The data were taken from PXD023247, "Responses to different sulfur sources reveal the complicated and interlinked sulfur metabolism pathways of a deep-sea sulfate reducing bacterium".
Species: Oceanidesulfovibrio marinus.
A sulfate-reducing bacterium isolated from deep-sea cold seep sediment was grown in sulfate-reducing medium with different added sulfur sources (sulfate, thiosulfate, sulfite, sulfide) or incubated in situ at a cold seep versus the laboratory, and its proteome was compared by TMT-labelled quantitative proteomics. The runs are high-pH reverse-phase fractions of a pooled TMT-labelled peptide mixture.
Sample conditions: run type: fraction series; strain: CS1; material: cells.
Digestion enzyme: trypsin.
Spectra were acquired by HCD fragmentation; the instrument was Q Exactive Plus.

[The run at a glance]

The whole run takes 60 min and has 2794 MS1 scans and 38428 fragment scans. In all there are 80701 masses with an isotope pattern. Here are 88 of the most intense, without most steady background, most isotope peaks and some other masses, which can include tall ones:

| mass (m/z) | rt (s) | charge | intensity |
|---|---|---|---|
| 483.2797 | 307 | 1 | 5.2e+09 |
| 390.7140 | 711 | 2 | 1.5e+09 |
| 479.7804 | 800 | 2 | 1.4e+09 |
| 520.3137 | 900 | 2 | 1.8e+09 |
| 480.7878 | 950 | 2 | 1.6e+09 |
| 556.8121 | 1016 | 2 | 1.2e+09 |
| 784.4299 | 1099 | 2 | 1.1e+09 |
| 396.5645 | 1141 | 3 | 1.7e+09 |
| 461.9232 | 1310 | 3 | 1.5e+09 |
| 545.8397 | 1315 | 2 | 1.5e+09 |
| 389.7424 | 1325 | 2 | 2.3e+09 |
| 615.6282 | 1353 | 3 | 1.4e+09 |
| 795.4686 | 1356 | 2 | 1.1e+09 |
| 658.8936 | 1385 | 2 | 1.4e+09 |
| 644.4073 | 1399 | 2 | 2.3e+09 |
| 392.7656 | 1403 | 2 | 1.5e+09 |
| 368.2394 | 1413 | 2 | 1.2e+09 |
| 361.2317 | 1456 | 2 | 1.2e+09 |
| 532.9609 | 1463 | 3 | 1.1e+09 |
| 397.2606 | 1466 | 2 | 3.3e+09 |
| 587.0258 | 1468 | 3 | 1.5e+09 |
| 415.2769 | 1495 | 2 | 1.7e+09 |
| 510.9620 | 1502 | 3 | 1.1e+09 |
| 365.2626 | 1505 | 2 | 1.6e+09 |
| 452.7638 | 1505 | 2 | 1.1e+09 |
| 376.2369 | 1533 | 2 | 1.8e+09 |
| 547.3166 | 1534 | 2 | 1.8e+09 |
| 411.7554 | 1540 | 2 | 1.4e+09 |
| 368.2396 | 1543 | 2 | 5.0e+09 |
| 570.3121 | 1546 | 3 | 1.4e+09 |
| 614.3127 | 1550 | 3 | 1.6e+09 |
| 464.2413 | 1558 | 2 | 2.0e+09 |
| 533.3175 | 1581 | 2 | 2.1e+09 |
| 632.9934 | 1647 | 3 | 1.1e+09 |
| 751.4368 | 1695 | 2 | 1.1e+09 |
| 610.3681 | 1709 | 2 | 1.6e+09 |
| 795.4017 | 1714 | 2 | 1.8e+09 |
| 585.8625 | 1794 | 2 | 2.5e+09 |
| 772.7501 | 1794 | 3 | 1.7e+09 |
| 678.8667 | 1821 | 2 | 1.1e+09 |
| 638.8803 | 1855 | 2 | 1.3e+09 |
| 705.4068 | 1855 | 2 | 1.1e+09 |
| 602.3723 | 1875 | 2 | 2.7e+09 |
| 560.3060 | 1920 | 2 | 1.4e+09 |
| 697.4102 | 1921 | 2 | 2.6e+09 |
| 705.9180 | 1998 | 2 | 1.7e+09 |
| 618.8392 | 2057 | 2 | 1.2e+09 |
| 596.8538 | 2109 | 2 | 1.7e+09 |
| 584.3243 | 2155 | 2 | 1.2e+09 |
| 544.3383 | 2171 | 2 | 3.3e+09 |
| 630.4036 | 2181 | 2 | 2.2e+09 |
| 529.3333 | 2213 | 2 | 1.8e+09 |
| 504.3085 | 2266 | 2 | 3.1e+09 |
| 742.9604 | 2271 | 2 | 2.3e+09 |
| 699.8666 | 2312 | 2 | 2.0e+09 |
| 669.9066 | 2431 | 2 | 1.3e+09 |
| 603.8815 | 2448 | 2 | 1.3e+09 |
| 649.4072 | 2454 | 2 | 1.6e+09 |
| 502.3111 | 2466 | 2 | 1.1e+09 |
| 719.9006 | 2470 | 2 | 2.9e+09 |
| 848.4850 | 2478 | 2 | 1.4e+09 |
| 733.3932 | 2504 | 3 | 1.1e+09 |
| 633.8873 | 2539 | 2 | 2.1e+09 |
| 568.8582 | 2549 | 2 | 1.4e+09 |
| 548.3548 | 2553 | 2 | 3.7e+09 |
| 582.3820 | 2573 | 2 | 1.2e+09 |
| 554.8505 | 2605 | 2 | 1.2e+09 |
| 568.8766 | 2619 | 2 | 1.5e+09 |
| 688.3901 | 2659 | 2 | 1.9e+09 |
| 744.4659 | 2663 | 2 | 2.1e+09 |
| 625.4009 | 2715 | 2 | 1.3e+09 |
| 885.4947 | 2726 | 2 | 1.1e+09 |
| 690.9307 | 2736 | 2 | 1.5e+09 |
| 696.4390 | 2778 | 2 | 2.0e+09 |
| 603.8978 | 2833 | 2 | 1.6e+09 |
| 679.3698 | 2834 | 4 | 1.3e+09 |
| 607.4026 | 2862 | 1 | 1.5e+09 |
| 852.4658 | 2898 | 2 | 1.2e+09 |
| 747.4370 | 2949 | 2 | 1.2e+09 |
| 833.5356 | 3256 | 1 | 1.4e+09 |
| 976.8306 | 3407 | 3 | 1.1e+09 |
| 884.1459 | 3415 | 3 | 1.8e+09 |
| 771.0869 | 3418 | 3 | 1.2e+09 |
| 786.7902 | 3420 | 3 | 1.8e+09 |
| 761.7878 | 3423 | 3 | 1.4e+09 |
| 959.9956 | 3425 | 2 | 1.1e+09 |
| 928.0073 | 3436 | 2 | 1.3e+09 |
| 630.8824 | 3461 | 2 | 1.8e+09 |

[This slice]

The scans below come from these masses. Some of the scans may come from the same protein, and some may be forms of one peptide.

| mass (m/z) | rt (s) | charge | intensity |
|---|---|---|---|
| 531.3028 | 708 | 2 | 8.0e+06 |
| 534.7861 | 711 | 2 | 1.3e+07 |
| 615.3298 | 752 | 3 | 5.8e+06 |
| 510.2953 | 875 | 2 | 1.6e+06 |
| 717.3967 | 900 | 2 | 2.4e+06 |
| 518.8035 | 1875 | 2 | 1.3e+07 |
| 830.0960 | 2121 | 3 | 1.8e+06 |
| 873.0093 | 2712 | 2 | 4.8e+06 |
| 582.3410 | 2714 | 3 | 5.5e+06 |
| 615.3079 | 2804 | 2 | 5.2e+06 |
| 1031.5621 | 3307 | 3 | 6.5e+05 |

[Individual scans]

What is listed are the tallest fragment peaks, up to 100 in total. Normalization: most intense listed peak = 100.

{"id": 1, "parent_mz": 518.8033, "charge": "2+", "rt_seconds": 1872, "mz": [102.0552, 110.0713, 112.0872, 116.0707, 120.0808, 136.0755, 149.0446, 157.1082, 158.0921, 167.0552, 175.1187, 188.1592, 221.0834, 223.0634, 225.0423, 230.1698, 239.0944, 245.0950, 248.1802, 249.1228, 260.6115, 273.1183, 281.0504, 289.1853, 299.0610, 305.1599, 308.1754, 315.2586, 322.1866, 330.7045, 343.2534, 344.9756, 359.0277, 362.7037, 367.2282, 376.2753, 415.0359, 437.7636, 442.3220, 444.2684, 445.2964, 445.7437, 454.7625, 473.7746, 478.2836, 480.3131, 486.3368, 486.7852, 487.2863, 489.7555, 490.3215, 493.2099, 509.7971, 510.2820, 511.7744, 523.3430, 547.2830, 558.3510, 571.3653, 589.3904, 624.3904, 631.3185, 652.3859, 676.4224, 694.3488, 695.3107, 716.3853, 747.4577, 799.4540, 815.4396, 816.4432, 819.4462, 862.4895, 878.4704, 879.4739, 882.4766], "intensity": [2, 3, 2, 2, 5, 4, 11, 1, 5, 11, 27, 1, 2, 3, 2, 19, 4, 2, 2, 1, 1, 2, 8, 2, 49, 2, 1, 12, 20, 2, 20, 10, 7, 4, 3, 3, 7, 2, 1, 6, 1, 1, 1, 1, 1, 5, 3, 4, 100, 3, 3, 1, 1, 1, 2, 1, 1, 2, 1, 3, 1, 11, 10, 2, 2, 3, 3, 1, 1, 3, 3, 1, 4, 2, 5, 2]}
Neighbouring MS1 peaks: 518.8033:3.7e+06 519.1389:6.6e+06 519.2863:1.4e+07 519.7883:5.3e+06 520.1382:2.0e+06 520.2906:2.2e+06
Fragment annotation:
Imm-R-NH3	112.0872
Imm-F	120.0808
y1-H2O	157.1082
y1-NH3	158.0921
y1	175.1187
intact tag	230.1698
y2-NH3	273.1183
a1	315.2586
b1	343.2534
b2	490.3215
p-H2O(2+)	509.7971
y5	547.2830
b3	589.3904
b4	676.4224
y6	694.3488
b5	747.4577
b6	862.4895
What it could be: {"(+229.16)-LFVSADR": 0.99}
Source protein: CocE/NonD family hydrolase (E8L03_08330, A0ABX6NFD2)

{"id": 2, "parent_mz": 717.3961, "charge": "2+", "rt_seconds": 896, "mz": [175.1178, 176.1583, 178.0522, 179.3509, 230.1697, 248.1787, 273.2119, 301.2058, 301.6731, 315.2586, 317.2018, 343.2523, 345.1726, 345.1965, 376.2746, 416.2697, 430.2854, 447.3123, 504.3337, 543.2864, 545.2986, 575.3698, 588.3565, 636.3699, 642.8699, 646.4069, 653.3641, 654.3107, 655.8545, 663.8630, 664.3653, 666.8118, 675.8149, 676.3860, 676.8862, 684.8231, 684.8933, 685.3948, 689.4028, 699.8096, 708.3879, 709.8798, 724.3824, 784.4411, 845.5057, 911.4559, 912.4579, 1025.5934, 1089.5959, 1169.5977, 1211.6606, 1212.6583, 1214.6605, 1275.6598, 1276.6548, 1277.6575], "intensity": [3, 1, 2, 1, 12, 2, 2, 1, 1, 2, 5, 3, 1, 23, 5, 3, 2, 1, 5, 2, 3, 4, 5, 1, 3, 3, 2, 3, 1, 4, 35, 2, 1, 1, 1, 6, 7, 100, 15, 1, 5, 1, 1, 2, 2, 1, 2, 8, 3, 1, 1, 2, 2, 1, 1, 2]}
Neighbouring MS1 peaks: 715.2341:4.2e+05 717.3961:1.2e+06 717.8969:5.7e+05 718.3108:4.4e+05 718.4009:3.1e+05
Fragment annotation:
intact tag	230.1697
a1	317.2018
b1	345.1965
y1	376.2746
y2-NH3	430.2854
y2	447.3123
y3	504.3337
y9(2+)	545.2986
y4	575.3698
y5	646.4069
p-CH4SO(2+)	685.3948
p-H2O(2+)	708.3879
b5-CH4SO	724.3824
y7	845.5057
y9-CH4SO	1025.5934
y9	1089.5959
What it could be: {"(+229.16)-DPM(+15.99)QAAAGAK(+229.16)": 0.99}
Source protein: Ornithine carbamoyltransferase (argF, A0ABX6NEA0)

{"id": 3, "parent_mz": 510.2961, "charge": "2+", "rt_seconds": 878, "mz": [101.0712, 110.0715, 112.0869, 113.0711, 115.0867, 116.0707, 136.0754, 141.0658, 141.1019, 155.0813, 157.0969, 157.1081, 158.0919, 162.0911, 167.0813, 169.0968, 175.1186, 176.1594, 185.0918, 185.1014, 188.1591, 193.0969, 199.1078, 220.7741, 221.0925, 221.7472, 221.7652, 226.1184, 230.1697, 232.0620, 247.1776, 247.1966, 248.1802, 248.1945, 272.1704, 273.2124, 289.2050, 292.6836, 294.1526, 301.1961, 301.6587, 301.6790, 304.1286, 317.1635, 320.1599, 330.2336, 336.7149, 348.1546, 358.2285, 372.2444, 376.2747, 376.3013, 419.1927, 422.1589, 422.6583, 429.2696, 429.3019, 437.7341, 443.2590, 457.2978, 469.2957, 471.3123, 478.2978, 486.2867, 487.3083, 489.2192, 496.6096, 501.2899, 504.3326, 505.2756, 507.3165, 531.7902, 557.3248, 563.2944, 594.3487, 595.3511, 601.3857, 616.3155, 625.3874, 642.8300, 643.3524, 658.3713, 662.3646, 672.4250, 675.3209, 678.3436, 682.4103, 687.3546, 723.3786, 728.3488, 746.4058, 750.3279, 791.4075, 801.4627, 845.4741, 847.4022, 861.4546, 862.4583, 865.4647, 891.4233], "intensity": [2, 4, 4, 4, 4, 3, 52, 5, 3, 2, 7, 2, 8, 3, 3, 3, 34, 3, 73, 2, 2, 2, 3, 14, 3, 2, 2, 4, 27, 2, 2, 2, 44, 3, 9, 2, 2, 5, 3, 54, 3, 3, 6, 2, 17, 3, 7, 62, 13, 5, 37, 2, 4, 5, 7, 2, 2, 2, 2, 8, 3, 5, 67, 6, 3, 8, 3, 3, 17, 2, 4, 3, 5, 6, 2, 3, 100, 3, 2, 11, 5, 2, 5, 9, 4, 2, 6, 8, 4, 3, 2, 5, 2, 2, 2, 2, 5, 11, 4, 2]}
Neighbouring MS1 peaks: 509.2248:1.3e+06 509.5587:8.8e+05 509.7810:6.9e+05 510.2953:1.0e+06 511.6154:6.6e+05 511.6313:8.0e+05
Fragment annotation:
Imm-Q	101.0712
Imm-R-NH3	112.0869
Imm-Y	136.0754
y1-H2O	157.1081
y1-NH3	158.0919
y1	175.1186
intact tag	230.1697
a1	330.2336
b1	358.2285
a2	429.3019
b2	457.2978
p-H2O(2+)	501.2899
y5	563.2944
b4	625.3874
y6	662.3646
b5	682.4103
b6	845.4741
What it could be: {"(+229.16)-QVPAGYR": 0.35}
Source protein: CocE/NonD family hydrolase (E8L03_08330, A0ABX6NFD2), if the peptide is right

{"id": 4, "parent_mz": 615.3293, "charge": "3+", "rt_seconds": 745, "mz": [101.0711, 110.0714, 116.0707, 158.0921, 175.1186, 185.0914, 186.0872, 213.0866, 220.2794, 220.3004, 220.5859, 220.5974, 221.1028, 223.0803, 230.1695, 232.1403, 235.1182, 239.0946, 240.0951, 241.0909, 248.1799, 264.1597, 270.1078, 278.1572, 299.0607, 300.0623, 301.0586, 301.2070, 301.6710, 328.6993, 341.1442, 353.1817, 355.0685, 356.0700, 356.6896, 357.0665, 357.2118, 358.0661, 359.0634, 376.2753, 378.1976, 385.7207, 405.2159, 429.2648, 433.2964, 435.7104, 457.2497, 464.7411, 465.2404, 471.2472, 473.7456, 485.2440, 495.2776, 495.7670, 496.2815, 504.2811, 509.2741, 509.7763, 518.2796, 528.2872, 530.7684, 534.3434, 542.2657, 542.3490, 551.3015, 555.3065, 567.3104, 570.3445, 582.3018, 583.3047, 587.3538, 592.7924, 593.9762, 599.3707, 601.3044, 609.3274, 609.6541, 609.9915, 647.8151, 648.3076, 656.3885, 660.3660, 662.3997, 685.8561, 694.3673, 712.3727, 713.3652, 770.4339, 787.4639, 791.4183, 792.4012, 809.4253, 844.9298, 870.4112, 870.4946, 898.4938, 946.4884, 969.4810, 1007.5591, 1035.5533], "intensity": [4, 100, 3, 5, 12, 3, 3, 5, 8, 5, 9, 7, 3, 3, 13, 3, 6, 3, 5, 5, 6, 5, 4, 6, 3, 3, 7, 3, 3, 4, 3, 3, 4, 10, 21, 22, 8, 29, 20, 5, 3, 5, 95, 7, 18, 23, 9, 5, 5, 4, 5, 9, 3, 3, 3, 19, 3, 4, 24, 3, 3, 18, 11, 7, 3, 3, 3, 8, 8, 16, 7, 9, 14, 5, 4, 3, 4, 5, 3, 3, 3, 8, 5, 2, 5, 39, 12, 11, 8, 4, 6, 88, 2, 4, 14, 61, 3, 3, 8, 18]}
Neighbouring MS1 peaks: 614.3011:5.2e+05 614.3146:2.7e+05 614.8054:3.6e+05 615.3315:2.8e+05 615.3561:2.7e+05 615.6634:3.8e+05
Fragment annotation:
Imm-Q	101.0711
Imm-H	110.0714
y1-NH3	158.0921
y1	175.1186
internal PS	185.0914
internal GQ	186.0872
intact tag	230.1695
y2	232.1403
internal HP	235.1182
b1	301.2070
internal PPSA	353.1817
y7(2+)	356.6896
y8(2+)	405.2159
b2	429.2648
y4	457.2497
y9-H2O(2+)	464.7411
y9-H2O(2+)+i	465.2404
y9(2+)	473.7456
b9-H2O(2+)	509.2741
b9-H2O(2+)+i	509.7763
b9(2+)	518.2796
y5	528.2872
b3	542.3490
b4	599.3707
p-H2O(3+)	609.3274
p-NH3(3+)	609.6541
p-NH3(3+)+i	609.9915
b5	656.3885
b13-NH3(2+)	685.8561
b13(2+)	694.3673
y7	712.3727
b7	770.4339
y8-H2O	791.4183
y8-NH3	792.4012
y8	809.4253
a8	870.4946
b8	898.4938
y9	946.4884
a9	1007.5591
b9	1035.5533
What it could be: {"(+229.16)-AQLGGGGQHPPSAPQGR": 0.99}
Source protein: Uncharacterized protein (DQK91_16075, A0A6P1ZEL2)

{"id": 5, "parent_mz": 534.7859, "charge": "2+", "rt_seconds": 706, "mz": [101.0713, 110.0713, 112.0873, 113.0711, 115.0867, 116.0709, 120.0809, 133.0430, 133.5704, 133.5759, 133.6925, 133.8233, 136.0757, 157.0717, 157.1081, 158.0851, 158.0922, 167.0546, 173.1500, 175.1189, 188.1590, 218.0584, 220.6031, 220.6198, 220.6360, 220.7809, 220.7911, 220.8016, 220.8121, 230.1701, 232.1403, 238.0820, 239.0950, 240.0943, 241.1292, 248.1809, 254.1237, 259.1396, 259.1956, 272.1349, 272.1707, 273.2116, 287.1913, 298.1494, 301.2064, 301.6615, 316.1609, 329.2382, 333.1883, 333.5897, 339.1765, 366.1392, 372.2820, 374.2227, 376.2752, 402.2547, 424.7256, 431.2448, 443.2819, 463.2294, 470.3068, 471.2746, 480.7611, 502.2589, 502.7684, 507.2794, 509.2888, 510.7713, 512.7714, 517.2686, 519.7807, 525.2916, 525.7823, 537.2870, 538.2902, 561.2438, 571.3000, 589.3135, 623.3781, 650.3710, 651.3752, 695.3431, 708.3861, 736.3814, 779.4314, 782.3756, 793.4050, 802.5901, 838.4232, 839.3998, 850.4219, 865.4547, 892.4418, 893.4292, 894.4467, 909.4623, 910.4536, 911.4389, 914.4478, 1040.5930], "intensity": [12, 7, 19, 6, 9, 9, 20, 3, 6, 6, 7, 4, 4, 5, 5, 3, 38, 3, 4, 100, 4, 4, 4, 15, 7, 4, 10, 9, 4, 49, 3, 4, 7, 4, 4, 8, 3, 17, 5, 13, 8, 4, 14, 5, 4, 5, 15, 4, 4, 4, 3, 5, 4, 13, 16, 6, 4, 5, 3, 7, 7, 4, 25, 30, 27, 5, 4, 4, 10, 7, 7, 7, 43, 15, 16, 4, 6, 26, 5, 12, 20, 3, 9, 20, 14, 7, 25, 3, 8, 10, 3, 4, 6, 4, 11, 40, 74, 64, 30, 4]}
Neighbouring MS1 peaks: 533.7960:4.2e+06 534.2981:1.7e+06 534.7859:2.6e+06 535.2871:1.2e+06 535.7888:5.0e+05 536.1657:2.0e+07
Fragment annotation:
Imm-R-NH3	112.0873
Imm-F	120.0809
y1-H2O	157.1081
y1-NH3	158.0922
y1	175.1189
intact tag	230.1701
y2-NH3	259.1396
a1	259.1956
b1	287.1913
y3-NH3	316.1609
y3	333.1883
b2	374.2227
b3	431.2448
y4-NH3	463.2294
p-H2O(2+)	525.7823
b5-H2O	571.3000
b5	589.3135
y7	695.3431
a6	708.3861
b6	736.3814
y8	782.3756
b7	793.4050
b8	894.4467
What it could be: {"(+229.16)-GSGASFGTR": 0.99}
Source protein: CocE/NonD family hydrolase (E8L03_08330, A0ABX6NFD2)

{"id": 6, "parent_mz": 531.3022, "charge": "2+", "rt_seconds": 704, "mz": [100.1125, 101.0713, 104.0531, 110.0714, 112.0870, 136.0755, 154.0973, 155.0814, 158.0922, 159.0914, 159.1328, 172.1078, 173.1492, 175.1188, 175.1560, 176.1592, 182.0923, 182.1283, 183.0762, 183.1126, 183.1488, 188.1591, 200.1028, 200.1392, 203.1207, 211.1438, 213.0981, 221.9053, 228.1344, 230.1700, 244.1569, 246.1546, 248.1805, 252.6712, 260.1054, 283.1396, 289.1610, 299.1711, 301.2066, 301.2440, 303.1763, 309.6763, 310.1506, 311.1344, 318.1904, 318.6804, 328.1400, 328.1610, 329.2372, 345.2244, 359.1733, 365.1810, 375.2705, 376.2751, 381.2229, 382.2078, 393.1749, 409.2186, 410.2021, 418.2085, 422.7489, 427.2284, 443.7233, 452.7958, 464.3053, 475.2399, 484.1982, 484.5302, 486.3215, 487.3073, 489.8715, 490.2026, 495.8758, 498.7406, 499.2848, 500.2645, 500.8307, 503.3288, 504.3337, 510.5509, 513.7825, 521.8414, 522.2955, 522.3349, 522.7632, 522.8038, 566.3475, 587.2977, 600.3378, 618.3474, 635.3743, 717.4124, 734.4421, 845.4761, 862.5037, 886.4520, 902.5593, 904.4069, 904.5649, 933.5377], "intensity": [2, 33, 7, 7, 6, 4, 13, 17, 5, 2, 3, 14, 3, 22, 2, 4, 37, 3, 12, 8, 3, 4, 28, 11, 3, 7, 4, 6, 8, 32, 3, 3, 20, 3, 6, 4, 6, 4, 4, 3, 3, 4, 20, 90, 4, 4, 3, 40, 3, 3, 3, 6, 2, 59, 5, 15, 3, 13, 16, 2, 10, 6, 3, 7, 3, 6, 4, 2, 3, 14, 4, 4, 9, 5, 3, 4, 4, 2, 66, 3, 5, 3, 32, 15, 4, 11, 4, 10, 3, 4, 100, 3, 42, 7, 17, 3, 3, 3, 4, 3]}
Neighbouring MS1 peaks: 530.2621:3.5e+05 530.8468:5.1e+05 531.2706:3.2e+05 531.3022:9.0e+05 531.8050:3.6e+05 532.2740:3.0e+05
Fragment annotation:
a1	101.0713
Imm-M	104.0531
a2	172.1078
b2-H2O	182.0923
b2-NH3	183.0762
b2	200.1028
internal QV-CO	200.1392
internal QV	228.1344
intact tag	230.1700
internal MQ	260.1054
internal AQV	299.1711
b3-H2O	310.1506
b3-NH3	311.1344
b3	328.1610
internal QVM	359.1733
y1	376.2751
b4-H2O	409.2186
b4-NH3	410.2021
b4	427.2284
y2-H2O	486.3215
y2-NH3	487.3073
y2	504.3337
p-H2O(2+)	522.2955
y3-NH3	618.3474
y3	635.3743
y4-NH3	717.4124
y4	734.4421
y5-NH3	845.4761
y5	862.5037
y6	933.5377
What it could be: {"QAQVMQK(+229.16)": 0.99}
Source protein: Nucleoid-associated protein DQK91_10165 (DQK91_10165, A0A6P1ZI40)

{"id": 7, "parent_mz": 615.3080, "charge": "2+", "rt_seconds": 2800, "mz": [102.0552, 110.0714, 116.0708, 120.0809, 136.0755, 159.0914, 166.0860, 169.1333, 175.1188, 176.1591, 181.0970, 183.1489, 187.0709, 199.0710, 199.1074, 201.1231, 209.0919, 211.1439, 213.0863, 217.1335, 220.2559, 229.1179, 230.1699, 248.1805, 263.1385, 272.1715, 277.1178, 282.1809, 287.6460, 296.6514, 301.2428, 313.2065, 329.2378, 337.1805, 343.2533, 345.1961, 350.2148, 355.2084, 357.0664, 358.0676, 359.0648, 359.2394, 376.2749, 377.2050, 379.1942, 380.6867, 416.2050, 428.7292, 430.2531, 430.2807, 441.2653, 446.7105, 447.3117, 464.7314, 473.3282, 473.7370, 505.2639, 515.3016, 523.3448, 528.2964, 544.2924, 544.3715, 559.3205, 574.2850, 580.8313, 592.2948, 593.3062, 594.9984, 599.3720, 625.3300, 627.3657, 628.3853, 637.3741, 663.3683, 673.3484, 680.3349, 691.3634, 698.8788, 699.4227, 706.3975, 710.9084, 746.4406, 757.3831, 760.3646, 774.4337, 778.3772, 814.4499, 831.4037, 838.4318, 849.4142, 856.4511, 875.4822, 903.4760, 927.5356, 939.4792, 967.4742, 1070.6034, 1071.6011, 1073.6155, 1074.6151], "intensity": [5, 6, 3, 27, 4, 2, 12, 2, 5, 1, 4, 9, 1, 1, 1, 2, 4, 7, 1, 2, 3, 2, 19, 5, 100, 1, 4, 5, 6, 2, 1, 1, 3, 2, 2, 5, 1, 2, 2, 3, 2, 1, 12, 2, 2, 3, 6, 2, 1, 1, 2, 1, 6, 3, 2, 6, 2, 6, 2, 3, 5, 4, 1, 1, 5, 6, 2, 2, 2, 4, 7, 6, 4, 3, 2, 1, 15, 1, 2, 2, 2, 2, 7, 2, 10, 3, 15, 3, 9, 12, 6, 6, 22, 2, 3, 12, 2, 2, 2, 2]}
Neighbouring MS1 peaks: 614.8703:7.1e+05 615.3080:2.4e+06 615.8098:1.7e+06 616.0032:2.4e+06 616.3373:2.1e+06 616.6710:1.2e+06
Fragment annotation:
Imm-E	102.0552
Imm-F	120.0809
y1	166.0860
intact tag	230.1699
y2	263.1385
b1	377.2050
b2-CH4SO	441.2653
b2	505.2639
b3-CH4SO	528.2964
b3-H2O	574.2850
b3	592.2948
b4-CH4SO	627.3657
a4	663.3683
b4-H2O	673.3484
b4	691.3634
b5-CH4SO	774.4337
b5	838.4318
b6-CH4SO	903.4760
a6	939.4792
b6	967.4742
What it could be: {"(+229.16)-M(+15.99)QSVFEPF": 0.99}
Source protein: Ornithine carbamoyltransferase (argF, A0ABX6NEA0)

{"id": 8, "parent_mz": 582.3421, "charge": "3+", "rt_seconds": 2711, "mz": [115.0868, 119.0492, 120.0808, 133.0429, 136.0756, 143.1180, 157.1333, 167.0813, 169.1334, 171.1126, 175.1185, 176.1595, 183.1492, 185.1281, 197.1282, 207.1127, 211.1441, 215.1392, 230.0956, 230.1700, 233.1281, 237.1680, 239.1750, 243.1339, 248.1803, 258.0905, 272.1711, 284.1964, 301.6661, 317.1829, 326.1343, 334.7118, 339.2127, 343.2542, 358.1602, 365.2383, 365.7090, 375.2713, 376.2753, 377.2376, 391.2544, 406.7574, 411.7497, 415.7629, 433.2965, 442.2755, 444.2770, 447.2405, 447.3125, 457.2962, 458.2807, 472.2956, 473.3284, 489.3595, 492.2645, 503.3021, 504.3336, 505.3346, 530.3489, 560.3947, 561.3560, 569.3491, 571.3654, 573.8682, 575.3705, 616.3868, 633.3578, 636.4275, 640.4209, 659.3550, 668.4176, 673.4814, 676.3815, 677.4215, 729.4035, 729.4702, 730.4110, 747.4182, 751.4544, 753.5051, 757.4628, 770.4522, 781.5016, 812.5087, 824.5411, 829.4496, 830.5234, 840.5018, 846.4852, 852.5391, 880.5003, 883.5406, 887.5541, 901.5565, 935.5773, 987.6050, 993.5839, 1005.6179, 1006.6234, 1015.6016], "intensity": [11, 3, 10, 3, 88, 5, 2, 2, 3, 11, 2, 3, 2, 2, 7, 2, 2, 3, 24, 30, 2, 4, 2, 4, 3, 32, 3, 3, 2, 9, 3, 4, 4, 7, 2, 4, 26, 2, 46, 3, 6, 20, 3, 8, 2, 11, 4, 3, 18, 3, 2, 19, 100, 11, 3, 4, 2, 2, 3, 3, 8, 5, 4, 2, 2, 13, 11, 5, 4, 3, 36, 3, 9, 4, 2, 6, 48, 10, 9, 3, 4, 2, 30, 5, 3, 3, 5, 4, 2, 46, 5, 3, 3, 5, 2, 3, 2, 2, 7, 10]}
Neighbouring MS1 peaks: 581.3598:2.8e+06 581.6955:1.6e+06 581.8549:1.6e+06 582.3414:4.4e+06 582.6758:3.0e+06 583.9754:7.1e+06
Fragment annotation:
Imm-C(cam)	133.0429
Imm-Y	136.0756
internal LA-CO	157.1333
internal PV-CO	169.1334
internal LA	185.1281
internal PV	197.1282
internal PC(+57.02)-CO	230.0956
intact tag	230.1700
y2(2+)	237.1680
internal PC(+57.02)	258.0905
internal VLA	284.1964
y3(2+)	317.1829
b1	343.2542
y4(2+)	365.7090
y1	376.2753
y5(2+)	447.2405
b2	472.2956
y2	473.3284
b3	569.3491
y3	633.3578
a4	640.4209
b4	668.4176
y4	730.4110
a5	753.5051
b5	781.5016
a6	824.5411
b6	852.5391
a7	987.6050
b7	1015.6016
What it could be: {"(+229.16)-LEPVLAYPC(+57.02)PK(+229.16)": 0.99}
Source protein: Uncharacterized protein (E8L03_09275, A0ABX6NGE2)

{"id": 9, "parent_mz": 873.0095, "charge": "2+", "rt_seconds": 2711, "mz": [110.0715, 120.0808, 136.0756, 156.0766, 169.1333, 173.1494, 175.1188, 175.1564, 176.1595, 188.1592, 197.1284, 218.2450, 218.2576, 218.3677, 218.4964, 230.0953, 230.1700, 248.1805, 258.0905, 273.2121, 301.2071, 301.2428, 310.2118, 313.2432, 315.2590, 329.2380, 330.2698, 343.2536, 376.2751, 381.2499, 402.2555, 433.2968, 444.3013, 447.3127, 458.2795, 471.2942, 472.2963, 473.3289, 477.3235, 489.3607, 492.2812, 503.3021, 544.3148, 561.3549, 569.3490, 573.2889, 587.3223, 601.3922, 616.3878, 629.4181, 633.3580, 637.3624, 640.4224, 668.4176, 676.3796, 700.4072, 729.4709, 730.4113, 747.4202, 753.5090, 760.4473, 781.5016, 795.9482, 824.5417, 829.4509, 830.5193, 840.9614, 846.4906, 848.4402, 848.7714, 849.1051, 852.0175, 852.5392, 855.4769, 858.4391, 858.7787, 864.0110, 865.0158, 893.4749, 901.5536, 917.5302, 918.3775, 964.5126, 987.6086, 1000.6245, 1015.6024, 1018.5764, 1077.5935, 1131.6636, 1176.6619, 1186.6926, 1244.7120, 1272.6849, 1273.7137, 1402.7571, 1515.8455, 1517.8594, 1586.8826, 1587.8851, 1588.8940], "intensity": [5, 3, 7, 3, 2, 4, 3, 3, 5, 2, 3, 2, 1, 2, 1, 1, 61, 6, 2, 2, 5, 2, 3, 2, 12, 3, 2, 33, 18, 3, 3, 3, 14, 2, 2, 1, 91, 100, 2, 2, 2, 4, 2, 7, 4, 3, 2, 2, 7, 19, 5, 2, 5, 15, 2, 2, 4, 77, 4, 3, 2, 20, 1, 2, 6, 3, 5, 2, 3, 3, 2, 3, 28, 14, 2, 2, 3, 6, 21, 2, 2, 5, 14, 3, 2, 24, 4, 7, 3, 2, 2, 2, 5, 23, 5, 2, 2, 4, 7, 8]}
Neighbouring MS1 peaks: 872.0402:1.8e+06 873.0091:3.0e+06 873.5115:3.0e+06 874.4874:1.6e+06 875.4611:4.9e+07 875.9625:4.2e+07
Same neutral mass as scan 8, in a different charge state and at about the same time. Recurring here: scan 8's b4, b5, b6, b7, y1, y2, y3 and y4.
Fragment annotation:
Imm-Y	136.0756
internal PV-CO	169.1333
internal PV	197.1284
internal PC(+57.02)-CO	230.0953
intact tag	230.1700
internal PC(+57.02)	258.0905
internal PVL	310.2118
a1	315.2590
b1	343.2536
y1	376.2751
internal PVLA	381.2499
a2	444.3013
b2	472.2963
y2	473.3289
internal PVLAY	544.3148
b3	569.3490
y3	633.3580
y9(2+)	637.3624
a4	640.4224
b4	668.4176
y4	730.4113
a5	753.5090
b5	781.5016
a6	824.5417
b6	852.5392
y5	893.4749
y6	964.5126
a7	987.6086
b7	1015.6024
y7	1077.5935
y8	1176.6619
b9	1272.6849
y9	1273.7137
y10	1402.7571
What it could be: {"(+229.16)-LEPVLAYPC(+57.02)PK(+229.16)": 0.99}
Source protein: Uncharacterized protein (E8L03_09275, A0ABX6NGE2)

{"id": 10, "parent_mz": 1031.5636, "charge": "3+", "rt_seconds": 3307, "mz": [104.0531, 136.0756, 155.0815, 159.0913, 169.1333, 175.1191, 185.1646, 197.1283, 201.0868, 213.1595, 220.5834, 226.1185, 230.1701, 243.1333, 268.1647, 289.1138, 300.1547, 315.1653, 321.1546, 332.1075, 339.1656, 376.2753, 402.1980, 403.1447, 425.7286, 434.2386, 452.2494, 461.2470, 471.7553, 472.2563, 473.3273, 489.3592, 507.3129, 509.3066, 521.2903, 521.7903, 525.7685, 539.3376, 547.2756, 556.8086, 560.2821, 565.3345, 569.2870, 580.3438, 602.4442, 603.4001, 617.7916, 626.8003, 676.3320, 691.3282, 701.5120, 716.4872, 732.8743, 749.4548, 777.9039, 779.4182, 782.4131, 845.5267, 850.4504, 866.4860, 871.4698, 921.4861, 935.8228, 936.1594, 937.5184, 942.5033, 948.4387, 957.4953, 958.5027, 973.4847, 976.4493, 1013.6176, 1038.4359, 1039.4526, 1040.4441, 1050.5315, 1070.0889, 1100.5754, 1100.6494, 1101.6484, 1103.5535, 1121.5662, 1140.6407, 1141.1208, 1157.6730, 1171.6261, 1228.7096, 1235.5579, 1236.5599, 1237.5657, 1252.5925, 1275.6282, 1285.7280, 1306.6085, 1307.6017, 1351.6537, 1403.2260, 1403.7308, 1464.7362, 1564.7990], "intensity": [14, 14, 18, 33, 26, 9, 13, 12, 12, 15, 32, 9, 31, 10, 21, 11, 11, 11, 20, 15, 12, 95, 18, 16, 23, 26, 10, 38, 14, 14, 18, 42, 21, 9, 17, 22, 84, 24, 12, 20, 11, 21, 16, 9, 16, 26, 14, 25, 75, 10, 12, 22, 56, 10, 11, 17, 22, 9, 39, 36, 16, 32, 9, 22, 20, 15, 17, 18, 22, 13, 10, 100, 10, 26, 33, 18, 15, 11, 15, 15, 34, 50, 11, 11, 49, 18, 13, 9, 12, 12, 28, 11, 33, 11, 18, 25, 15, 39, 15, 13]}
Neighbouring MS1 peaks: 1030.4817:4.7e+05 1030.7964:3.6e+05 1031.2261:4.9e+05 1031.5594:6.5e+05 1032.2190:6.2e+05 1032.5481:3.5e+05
Fragment annotation:
Imm-Y	136.0756
intact tag	230.1701
internal LEG	300.1547
internal ESD	332.1075
y1	376.2753
internal AESD	403.1447
y2	489.3592
y7(2+)	507.3129
y3	603.4001
y4	716.4872
b5	779.4182
y5	845.5267
b6	850.4504
b7	921.4861
y7	1013.6176
b8	1050.5315
y8	1100.6494
y8+i	1101.6484
y9-NH3	1140.6407
y9	1157.6730
y10	1228.7096
b10	1252.5925
y11	1285.7280
b11	1351.6537
b12	1464.7362
What it could be: {"(+229.16)-AYDSLAAESDVIVLEGAGSPAEINLK(+229.16) via the M+2 peak": 0.99}
Source protein: Cobyric acid synthase (cobQ, A0A6P1ZC27)

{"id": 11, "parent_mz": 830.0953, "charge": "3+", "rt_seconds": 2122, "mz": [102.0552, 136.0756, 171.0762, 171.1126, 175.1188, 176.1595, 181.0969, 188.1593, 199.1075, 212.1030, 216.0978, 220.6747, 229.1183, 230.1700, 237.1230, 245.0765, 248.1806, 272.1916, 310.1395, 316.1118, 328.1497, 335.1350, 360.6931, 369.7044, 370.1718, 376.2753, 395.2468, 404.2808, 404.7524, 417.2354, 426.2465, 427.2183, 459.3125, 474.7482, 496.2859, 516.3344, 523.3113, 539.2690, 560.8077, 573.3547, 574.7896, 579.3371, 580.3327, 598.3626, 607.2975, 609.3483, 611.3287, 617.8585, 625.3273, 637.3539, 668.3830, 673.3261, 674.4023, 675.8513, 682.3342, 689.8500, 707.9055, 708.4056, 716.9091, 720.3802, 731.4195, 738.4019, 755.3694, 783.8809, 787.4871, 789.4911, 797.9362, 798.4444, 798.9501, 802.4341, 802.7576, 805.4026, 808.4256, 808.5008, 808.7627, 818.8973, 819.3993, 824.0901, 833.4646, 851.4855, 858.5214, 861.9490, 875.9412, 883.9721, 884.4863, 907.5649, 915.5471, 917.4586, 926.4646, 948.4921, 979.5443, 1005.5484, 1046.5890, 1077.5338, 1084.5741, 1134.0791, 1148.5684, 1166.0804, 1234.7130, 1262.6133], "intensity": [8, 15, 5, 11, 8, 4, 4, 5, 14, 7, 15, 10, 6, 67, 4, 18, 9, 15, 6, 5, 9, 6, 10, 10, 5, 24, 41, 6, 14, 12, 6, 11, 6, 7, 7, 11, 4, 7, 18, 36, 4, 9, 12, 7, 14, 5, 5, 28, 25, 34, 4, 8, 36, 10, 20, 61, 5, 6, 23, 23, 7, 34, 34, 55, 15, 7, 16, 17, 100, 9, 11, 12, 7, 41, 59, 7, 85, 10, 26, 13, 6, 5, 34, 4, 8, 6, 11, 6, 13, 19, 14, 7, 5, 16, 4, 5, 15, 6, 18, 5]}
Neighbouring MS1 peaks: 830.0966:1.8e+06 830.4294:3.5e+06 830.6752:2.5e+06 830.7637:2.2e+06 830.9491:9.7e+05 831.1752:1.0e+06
Fragment annotation:
Imm-E	102.0552
internal TGG	216.0978
intact tag	230.1700
y5(2+)	369.7044
y1	376.2753
b3(2+)	395.2468
y6(2+)	426.2465
y2-CH4SO	459.3125
b5(2+)	496.2859
y3-CH4SO	516.3344
y2	523.3113
b6(2+)	560.8077
y4-CH4SO	573.3547
y3	580.3327
b7(2+)	625.3273
y4	637.3539
y5-CH4SO	674.4023
b8(2+)	689.8500
y5	738.4019
b9(2+)	755.3694
b10(2+)	783.8809
y6-CH4SO	787.4871
b3	789.4911
p-CH4SO(3+)	808.7627
b11(2+)	819.3993
p-H2O(3+)	824.0901
y6	851.4855
y7-CH4SO	858.5214
b12(2+)	875.9412
y8-CH4SO	915.5471
b13-H2O(2+)	917.4586
b13(2+)	926.4646
y8	979.5443
y9-CH4SO	1046.5890
y16-H2O(2+)	1077.5338
What it could be: {"(+229.16)-SK(+229.16)DMAEEEMGALTGGM(+15.99)K(+229.16)": 0.99}
Source protein: Nucleoid-associated protein DQK91_10165 (DQK91_10165, A0A6P1ZI40)

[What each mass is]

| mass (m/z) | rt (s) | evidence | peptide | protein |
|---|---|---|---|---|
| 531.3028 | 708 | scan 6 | QAQVMQK(+229.16) | Nucleoid-associated protein DQK91_10165 (A0A6P1ZI40) |
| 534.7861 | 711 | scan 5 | (+229.16)-GSGASFGTR | CocE/NonD family hydrolase (A0ABX6NFD2) |
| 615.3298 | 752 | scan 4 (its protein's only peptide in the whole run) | (+229.16)-AQLGGGGQHPPSAPQGR | Uncharacterized protein (A0A6P1ZEL2) (rests on one peptide) |
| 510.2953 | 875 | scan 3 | (+229.16)-QVPAGYR (only a guess) | CocE/NonD family hydrolase (A0ABX6NFD2), if the peptide is right |
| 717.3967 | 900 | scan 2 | (+229.16)-DPM(+15.99)QAAAGAK(+229.16) | argF |
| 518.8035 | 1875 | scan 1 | (+229.16)-LFVSADR | CocE/NonD family hydrolase (A0ABX6NFD2) |
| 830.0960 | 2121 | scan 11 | (+229.16)-SK(+229.16)DMAEEEMGALTGGM(+15.99)K(+229.16) | Nucleoid-associated protein DQK91_10165 (A0A6P1ZI40) |
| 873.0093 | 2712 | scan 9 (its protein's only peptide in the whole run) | (+229.16)-LEPVLAYPC(+57.02)PK(+229.16) | Uncharacterized protein (A0ABX6NGE2) (rests on one peptide) |
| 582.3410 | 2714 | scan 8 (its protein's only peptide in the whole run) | (+229.16)-LEPVLAYPC(+57.02)PK(+229.16) | Uncharacterized protein (A0ABX6NGE2) (rests on one peptide) |
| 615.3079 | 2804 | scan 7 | (+229.16)-M(+15.99)QSVFEPF | argF |
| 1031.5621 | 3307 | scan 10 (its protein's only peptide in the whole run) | (+229.16)-AYDSLAAESDVIVLEGAGSPAEINLK(+229.16) via the M+2 peak | cobQ (rests on one peptide) |

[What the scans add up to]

- Scans 1 and 5: 2 peptides of CocE/NonD family hydrolase (E8L03_08330, A0ABX6NFD2). These scans cover residues 144-152 and 523-529 of its 654 residues. Scan 3 may belong here too.
- Scans 2 and 7: 2 peptides of Ornithine carbamoyltransferase (argF, A0ABX6NEA0). These scans cover residues 204-213 and 232-239 of its 300 residues.
- Scans 6 and 11: 2 peptides of Nucleoid-associated protein DQK91_10165 (DQK91_10165, A0A6P1ZI40). These scans cover residues 10-16 and 82-98 of its 103 residues.